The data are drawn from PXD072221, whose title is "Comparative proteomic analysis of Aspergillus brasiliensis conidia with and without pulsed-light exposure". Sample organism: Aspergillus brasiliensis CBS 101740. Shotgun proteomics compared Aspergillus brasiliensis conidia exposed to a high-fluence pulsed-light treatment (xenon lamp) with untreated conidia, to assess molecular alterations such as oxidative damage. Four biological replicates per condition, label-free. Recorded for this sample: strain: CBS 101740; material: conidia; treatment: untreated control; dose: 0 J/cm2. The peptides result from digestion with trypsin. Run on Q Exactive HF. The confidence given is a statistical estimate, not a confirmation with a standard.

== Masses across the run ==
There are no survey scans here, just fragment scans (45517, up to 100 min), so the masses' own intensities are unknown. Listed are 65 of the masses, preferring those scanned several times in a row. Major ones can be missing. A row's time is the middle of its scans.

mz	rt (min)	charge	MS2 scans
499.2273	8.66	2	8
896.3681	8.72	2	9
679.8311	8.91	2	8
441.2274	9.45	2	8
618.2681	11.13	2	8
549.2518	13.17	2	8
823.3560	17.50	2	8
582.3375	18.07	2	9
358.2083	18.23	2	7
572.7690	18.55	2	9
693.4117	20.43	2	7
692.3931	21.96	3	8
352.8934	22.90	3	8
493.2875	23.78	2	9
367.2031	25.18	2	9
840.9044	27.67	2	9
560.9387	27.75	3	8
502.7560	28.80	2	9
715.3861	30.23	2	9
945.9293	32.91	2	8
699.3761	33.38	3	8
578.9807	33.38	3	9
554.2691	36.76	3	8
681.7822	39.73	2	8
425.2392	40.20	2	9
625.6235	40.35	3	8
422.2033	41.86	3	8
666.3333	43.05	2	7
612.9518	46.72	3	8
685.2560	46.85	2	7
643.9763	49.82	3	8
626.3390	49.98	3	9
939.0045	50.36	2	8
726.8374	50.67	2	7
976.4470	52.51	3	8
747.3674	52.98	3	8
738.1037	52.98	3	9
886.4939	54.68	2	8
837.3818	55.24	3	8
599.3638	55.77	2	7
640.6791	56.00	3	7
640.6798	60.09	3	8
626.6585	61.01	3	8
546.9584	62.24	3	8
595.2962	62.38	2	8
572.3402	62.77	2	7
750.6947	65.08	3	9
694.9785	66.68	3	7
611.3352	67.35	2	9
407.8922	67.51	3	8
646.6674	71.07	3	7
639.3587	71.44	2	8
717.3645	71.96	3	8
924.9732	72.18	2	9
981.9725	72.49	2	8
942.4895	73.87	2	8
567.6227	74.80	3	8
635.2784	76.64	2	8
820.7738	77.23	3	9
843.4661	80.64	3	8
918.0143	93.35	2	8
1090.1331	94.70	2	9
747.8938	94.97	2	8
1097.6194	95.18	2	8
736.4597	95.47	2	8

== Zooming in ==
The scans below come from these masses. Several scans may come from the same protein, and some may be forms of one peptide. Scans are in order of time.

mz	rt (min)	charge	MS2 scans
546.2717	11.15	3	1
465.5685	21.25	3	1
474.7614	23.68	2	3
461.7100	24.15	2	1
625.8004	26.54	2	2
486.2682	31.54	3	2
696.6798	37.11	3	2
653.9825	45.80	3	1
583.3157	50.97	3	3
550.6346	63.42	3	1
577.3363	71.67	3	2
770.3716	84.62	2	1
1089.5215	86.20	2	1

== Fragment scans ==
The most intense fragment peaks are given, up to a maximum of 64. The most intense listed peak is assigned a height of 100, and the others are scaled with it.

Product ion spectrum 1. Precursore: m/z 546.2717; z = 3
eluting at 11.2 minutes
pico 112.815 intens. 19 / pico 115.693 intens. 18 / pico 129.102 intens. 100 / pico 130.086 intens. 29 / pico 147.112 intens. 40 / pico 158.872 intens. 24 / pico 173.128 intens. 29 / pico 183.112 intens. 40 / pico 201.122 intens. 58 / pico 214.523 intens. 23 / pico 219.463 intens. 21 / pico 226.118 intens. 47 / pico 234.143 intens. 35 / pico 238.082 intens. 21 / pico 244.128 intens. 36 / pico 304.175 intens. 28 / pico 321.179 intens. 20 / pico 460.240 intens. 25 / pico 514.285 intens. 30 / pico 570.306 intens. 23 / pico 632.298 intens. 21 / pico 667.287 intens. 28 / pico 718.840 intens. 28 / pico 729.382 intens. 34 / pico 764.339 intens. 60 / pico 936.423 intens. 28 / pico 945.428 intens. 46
Best hit: LSASVDKATPSSGDSSK 90%
Protein: Rieske domain-containing protein (ASPBRDRAFT_200894, A0A1L9U4J5)
What each peak is: 129.102 -> y1-H2O, 130.086 -> y1-NH3, 147.112 -> y1, 173.128 -> a2, 183.112 -> b2-H2O, 201.122 -> b2, 234.143 -> y2, 244.128 -> internal DK, 321.179 -> y3, 667.287 -> y7, 718.840 -> y15++, 764.339 -> y8, 936.423 -> y10

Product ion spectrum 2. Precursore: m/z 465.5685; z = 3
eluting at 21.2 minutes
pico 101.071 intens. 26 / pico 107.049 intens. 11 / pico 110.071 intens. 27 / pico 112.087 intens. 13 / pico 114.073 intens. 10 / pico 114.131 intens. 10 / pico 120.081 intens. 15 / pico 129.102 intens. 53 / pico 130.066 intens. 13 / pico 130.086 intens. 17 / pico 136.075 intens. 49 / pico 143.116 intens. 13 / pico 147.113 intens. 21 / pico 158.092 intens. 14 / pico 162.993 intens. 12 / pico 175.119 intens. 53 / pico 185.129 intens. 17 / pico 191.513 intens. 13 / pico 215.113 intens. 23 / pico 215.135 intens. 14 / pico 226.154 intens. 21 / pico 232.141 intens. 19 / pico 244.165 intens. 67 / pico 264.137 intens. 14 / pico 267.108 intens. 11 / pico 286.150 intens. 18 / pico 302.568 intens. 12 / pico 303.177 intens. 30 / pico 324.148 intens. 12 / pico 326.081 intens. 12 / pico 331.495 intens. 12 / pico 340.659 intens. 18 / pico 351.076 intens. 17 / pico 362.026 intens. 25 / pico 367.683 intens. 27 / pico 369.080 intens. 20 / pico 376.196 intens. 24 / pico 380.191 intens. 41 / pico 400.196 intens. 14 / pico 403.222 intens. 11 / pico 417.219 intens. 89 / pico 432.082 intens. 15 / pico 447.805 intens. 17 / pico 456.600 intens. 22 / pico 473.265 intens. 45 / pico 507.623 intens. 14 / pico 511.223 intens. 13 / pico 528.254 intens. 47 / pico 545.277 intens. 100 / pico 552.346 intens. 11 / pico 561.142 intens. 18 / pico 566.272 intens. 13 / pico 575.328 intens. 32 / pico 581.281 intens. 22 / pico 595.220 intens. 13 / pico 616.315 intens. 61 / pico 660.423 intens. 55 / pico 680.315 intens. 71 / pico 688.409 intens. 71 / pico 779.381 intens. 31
Best hit: IEHWNVAQNAGR 99%
Protein: Rieske domain-containing protein (ASPBRDRAFT_200894, A0A1L9U4J5)
What each peak is: 101.071 -> imm(Q), 110.071 -> imm(H), 112.087 -> imm(R-NH3), 158.092 -> y1-NH3, 175.119 -> y1, 215.113 -> y2-NH3, 215.135 -> a2, 232.141 -> y2, 267.108 -> internal EH, 286.150 -> y3-NH3, 303.177 -> y3, 324.148 -> internal HW, 340.659 -> b5++, 380.191 -> b3, 400.196 -> y4-NH3, 417.219 -> y4, 528.254 -> y5-NH3, 545.277 -> y5, 566.272 -> b4, 616.315 -> y6, 680.315 -> b5, 779.381 -> b6

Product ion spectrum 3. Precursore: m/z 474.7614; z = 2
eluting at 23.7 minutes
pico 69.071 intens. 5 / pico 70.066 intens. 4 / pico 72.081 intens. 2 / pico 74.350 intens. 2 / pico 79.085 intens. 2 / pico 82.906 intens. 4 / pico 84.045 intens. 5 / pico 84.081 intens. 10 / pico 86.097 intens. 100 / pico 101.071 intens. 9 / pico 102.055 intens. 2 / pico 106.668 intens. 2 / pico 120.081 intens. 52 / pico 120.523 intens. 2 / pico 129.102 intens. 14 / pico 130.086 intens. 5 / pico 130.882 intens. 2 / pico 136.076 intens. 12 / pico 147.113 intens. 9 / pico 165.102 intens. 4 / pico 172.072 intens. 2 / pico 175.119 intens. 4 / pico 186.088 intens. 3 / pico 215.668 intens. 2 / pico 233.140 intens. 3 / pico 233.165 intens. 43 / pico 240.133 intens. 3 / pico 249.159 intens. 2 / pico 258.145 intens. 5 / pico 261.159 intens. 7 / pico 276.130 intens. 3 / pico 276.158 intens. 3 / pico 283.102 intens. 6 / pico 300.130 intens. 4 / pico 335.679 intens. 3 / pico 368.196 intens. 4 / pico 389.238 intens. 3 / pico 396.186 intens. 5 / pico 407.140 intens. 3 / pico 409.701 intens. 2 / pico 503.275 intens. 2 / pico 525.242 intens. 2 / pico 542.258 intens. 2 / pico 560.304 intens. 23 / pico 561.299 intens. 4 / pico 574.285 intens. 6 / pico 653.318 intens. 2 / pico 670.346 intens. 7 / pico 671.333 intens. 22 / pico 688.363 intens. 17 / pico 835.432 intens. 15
Best hit: IFQGNLEK 99%
Protein: Rieske domain-containing protein (ASPBRDRAFT_200894, A0A1L9U4J5)
What each peak is: 84.045 -> imm(E-H2O), 84.081 -> imm(K-NH3), 86.097 -> imm(L/I), 101.071 -> imm(Q), 102.055 -> imm(E), 120.081 -> imm(F), 129.102 -> y1-H2O, 130.086 -> y1-NH3, 147.113 -> y1, 172.072 -> internal GN, 186.088 -> internal QG, 233.165 -> a2, 258.145 -> y2-H2O, 261.159 -> b2, 276.158 -> y2, 300.130 -> internal QGN, 335.679 -> y6-H2O++, 389.238 -> y3, 409.701 -> y7-NH3++, 503.275 -> y4, 560.304 -> y5, 670.346 -> y6-H2O, 671.333 -> y6-NH3, 688.363 -> y6, 835.432 -> y7

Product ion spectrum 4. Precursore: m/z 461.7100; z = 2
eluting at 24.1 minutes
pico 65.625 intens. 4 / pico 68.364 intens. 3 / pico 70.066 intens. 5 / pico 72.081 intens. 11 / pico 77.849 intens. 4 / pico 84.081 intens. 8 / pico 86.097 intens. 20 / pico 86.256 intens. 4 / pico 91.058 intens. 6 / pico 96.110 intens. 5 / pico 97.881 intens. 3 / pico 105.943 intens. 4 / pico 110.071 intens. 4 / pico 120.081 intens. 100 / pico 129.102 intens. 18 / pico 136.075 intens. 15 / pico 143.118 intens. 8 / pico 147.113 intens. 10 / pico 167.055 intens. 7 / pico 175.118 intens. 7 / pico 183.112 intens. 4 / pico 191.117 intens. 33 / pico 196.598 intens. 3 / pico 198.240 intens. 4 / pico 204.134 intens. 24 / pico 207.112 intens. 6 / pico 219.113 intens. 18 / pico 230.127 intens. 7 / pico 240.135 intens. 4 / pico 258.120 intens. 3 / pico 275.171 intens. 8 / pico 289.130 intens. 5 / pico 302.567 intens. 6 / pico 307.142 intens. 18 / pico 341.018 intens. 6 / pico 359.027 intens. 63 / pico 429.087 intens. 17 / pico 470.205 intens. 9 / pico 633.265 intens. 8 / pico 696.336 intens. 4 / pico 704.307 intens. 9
Best hit: FAAYYC[Carbamidomethyl]K 99%
Protein: Rieske domain-containing protein (ASPBRDRAFT_200894, A0A1L9U4J5)
What each peak is: 84.081 -> imm(K-NH3), 120.081 -> imm(F), 129.102 -> y1-H2O, 136.075 -> imm(Y), 147.113 -> y1, 191.117 -> a2, 219.113 -> b2, 307.142 -> y2, 470.205 -> y3, 633.265 -> y4, 704.307 -> y5

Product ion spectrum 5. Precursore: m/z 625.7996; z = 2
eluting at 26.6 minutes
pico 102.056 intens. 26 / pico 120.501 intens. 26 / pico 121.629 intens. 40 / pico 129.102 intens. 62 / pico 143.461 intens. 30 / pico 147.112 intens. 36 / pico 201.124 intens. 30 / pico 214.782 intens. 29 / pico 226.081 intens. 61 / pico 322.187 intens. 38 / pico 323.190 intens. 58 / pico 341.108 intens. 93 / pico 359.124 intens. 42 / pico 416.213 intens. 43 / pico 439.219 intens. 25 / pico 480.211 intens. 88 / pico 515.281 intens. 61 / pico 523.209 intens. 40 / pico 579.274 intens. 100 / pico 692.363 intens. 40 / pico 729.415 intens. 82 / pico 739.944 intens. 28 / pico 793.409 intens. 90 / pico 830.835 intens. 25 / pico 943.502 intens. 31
Best hit: ENDVTIVGM[Oxidation]EK 99%
Protein: Rieske domain-containing protein (ASPBRDRAFT_200894, A0A1L9U4J5)
What each peak is: 102.056 -> a1, 129.102 -> y1-H2O, 147.112 -> y1, 201.124 -> internal VT, 226.081 -> b2-H2O, 341.108 -> b3-H2O, 416.213 -> y4-CH4SO, 480.211 -> y4, 515.281 -> y5-CH4SO, 579.274 -> y5, 692.363 -> y6, 729.415 -> y7-CH4SO, 793.409 -> y7, 943.502 -> y9-CH4SO

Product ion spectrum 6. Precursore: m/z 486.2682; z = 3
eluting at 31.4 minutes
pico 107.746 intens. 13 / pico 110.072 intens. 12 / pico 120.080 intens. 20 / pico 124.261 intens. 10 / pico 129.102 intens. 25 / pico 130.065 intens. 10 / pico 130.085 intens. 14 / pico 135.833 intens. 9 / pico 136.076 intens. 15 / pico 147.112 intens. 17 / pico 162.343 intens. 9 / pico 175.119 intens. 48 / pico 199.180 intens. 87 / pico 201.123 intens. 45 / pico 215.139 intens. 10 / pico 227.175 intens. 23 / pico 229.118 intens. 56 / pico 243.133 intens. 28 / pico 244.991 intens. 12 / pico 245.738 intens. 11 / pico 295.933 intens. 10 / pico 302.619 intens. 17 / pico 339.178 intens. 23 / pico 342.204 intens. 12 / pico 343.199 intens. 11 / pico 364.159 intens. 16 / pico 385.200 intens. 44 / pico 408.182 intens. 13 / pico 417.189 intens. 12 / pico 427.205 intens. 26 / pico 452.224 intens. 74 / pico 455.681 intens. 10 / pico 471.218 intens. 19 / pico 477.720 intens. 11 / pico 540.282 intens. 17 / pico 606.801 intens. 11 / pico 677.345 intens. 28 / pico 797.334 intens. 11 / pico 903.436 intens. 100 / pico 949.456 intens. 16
Best hit: LLEVVPEHIHDR 99%
Protein: Fructose-1,6-bisphosphatase (ASPBRDRAFT_126596, A0A1L9UH61)
What each peak is: 110.072 -> imm(H), 175.119 -> y1, 199.180 -> a2, 201.123 -> internal EV-CO, 215.139 -> internal LE-CO, 227.175 -> b2, 229.118 -> internal EV, 243.133 -> internal LE, 339.178 -> y5++, 364.159 -> internal PEH, 427.205 -> y3, 452.224 -> y7++, 540.282 -> y4, 606.801 -> y10-H2O++, 677.345 -> y5, 903.436 -> y7

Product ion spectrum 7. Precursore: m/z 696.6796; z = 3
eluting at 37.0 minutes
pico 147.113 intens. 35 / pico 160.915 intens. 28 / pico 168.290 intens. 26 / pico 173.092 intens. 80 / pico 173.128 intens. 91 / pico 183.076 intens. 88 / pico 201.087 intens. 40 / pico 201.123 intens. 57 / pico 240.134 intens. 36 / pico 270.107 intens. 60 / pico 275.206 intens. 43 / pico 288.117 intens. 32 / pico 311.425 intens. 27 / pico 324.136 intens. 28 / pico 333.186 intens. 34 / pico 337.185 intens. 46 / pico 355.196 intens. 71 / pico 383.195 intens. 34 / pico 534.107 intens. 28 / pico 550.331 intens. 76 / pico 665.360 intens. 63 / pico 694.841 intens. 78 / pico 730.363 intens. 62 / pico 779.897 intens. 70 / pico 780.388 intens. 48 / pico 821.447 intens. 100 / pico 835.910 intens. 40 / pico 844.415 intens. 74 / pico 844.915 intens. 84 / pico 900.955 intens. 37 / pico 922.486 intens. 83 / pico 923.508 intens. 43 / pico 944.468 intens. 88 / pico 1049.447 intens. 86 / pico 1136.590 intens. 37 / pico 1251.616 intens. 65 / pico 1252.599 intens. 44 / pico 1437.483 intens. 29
Best hit: EASIEVAHDDVTGVDFQKK 99%
Protein: Rieske domain-containing protein (ASPBRDRAFT_200894, A0A1L9U4J5)
What each peak is: 147.113 -> y1, 173.092 -> a2, 173.128 -> internal SI-CO, 183.076 -> b2-H2O, 201.087 -> b2, 201.123 -> internal SI, 270.107 -> b3-H2O, 275.206 -> y2, 288.117 -> b3, 333.186 -> y5++, 383.195 -> b4-H2O, 550.331 -> y4, 665.360 -> y5, 694.841 -> y12++, 730.363 -> y13++, 779.897 -> y14++, 821.447 -> y7, 835.910 -> y15-NH3++, 844.415 -> y15++, 844.915 -> y15++ 13C, 900.955 -> y16++, 922.486 -> y8, 944.468 -> y17++, 1049.447 -> b10-H2O, 1136.590 -> y10, 1251.616 -> y11

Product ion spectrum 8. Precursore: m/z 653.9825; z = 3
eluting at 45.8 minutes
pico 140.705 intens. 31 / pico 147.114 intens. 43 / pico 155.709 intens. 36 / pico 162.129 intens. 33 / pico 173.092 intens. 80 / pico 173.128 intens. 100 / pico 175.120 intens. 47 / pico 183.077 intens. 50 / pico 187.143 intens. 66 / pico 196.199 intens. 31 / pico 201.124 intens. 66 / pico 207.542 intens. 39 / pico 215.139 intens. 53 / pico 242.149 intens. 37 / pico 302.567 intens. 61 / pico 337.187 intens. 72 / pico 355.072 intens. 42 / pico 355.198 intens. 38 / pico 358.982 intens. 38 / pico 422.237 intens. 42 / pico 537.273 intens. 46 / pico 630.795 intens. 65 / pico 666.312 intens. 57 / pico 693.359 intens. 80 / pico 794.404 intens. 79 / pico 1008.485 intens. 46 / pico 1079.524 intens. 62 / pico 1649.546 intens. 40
Relative to scan 7, this peptide measures about 128.09 Da lighter. The peaks in common include scan 7's y1. Shifted by that mass: scan 7's y4 to 422.237 (y3 here), y5 to 537.273 (y4 here), y7 to 693.359 (y6 here), y8 to 794.404 (y7 here), y10 to 1008.485 (y9 here).
Best hit: EASIEVAHDDVTGVDFQK 90%
Protein: Rieske domain-containing protein (ASPBRDRAFT_200894, A0A1L9U4J5)
What each peak is: 147.114 -> y1, 173.092 -> a2, 183.077 -> b2-H2O, 422.237 -> y3, 537.273 -> y4, 630.795 -> y11++, 666.312 -> y12++, 693.359 -> y6, 794.404 -> y7, 1008.485 -> y9

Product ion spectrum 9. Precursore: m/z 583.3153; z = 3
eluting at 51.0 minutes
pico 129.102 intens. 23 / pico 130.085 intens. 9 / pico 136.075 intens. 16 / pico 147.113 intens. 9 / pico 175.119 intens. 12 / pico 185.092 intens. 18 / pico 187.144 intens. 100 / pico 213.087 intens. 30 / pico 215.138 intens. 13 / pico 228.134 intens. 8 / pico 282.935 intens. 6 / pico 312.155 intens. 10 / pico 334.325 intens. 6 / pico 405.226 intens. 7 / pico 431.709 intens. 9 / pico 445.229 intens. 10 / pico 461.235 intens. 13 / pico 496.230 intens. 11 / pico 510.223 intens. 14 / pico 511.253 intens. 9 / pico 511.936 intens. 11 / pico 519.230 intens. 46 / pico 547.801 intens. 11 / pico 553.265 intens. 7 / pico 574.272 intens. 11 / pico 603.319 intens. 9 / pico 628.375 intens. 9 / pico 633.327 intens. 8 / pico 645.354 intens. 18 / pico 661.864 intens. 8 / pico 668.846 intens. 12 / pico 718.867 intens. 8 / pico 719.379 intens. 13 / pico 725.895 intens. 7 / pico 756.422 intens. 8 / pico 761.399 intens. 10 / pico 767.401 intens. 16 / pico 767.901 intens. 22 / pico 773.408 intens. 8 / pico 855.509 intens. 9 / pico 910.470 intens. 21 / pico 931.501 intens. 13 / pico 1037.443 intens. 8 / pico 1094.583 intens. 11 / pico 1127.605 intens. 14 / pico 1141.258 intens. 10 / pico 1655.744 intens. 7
Best hit: TIPDVQAIHQALGEQK 99%
Protein: Rieske domain-containing protein (ASPBRDRAFT_200894, A0A1L9U4J5)
What each peak is: 129.102 -> y1-H2O, 130.085 -> y1-NH3, 147.113 -> y1, 187.144 -> a2, 215.138 -> b2, 312.155 -> internal PDV, 461.235 -> y4, 511.936 -> y14+++, 547.801 -> y10++, 603.319 -> y11-NH3++, 645.354 -> y6, 718.867 -> y13++, 767.401 -> y14++, 767.901 -> y14++ 13C, 773.408 -> y7, 910.470 -> y8, 1094.583 -> y10

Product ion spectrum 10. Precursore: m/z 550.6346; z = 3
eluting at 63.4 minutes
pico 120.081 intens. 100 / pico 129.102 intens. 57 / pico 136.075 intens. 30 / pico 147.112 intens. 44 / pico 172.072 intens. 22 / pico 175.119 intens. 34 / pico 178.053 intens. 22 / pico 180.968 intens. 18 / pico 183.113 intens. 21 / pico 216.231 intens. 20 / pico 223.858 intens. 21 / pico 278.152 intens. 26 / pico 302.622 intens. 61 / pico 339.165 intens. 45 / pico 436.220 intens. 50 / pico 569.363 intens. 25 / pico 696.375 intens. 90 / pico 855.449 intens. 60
Best hit: KLDVIGNDVFISAMK 90%
Protein: Fructose-1,6-bisphosphatase (ASPBRDRAFT_126596, A0A1L9UH61)
What each peak is: 120.081 -> imm(F), 129.102 -> y1-H2O, 147.112 -> y1, 172.072 -> internal GN, 278.152 -> y2, 436.220 -> y4, 569.363 -> b5, 696.375 -> y6, 855.449 -> b8

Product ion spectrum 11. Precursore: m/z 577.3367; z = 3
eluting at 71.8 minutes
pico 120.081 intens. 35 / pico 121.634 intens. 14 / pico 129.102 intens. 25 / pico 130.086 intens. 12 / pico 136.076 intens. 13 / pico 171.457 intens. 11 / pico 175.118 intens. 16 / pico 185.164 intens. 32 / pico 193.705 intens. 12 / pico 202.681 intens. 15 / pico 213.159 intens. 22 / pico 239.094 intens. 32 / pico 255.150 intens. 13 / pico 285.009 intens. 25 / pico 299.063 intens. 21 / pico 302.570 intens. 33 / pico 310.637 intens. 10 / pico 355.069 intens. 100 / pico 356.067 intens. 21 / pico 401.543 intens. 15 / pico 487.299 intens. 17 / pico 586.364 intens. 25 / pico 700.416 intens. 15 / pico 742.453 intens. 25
Best hit: LVIVGGGSGTFGVVQAIR 90%
Protein: Rieske domain-containing protein (ASPBRDRAFT_200894, A0A1L9U4J5)
What each peak is: 120.081 -> imm(F), 175.118 -> y1, 185.164 -> a2, 213.159 -> b2, 487.299 -> y4, 586.364 -> y5, 742.453 -> y7

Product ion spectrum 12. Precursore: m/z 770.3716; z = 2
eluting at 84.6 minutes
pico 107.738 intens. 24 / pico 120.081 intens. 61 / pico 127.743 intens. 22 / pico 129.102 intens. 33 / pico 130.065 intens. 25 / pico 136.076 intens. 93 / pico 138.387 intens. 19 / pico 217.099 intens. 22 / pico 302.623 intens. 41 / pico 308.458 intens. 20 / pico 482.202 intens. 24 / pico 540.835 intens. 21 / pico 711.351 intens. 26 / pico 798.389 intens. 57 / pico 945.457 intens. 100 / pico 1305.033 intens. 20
Best hit: FGYNIFSFFNQR 90%
Protein: NADH-ubiquinone oxidoreductase chain 5 (ASPBRDRAFT_99870, A0A1L9U199)
What each peak is: 120.081 -> imm(F), 136.076 -> imm(Y), 482.202 -> b4, 711.351 -> y5, 798.389 -> y6, 945.457 -> y7

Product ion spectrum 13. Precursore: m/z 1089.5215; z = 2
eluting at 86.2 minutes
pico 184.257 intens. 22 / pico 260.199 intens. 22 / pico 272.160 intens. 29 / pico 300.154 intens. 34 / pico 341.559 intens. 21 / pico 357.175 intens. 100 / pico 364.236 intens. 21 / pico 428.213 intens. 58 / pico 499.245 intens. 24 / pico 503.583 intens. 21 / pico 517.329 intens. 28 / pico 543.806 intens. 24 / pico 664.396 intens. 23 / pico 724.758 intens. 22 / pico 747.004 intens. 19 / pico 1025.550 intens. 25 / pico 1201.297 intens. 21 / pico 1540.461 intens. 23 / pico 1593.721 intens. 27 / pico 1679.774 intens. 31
Best hit: [Acetyl]-GSIGAASMEFC[Carbamidomethyl]FDVFKELK 90%
Protein: Ovalbumin (SERPINB14, P01012, Gallus gallus), a common contaminant
What each peak is: 260.199 -> y2, 272.160 -> a3, 300.154 -> b3, 357.175 -> b4, 428.213 -> b5, 499.245 -> b6, 517.329 -> y4, 664.396 -> y5, 1025.550 -> y8, 1679.774 -> y13

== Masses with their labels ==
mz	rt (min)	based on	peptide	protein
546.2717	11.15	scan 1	LSASVDKATPSSGDSSK	Rieske domain-containing protein (A0A1L9U4J5)
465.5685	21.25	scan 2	IEHWNVAQNAGR	Rieske domain-containing protein (A0A1L9U4J5)
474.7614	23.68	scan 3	IFQGNLEK	Rieske domain-containing protein (A0A1L9U4J5)
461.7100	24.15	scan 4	FAAYYC[Carbamidomethyl]K	Rieske domain-containing protein (A0A1L9U4J5)
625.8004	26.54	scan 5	ENDVTIVGM[Oxidation]EK	Rieske domain-containing protein (A0A1L9U4J5)
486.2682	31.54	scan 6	LLEVVPEHIHDR	Fructose-1,6-bisphosphatase (A0A1L9UH61)
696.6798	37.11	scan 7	EASIEVAHDDVTGVDFQKK	Rieske domain-containing protein (A0A1L9U4J5)
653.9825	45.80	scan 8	EASIEVAHDDVTGVDFQK	Rieske domain-containing protein (A0A1L9U4J5)
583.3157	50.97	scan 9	TIPDVQAIHQALGEQK	Rieske domain-containing protein (A0A1L9U4J5)
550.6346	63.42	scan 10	KLDVIGNDVFISAMK	Fructose-1,6-bisphosphatase (A0A1L9UH61)
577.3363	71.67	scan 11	LVIVGGGSGTFGVVQAIR	Rieske domain-containing protein (A0A1L9U4J5)
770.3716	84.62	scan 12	FGYNIFSFFNQR	NADH-ubiquinone oxidoreductase chain 5 (A0A1L9U199)
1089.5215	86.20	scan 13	[Acetyl]-GSIGAASMEFC[Carbamidomethyl]FDVFKELK	SERPINB14 of Gallus gallus, a contaminant

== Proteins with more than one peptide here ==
- Scans 1, 2, 3, 4, 5, 7, 8, 9 and 11: 9 peptides of Rieske domain-containing protein (ASPBRDRAFT_200894, A0A1L9U4J5). These scans cover residues 133-150, 195-213, 255-270, 293-303, 317-324, 331-347, 432-443 and 499-505 of its 556 residues.
- Scans 6 and 10: 2 peptides of Fructose-1,6-bisphosphatase (ASPBRDRAFT_126596, A0A1L9UH61). These scans cover residues 84-98 and 321-332 of its 355 residues.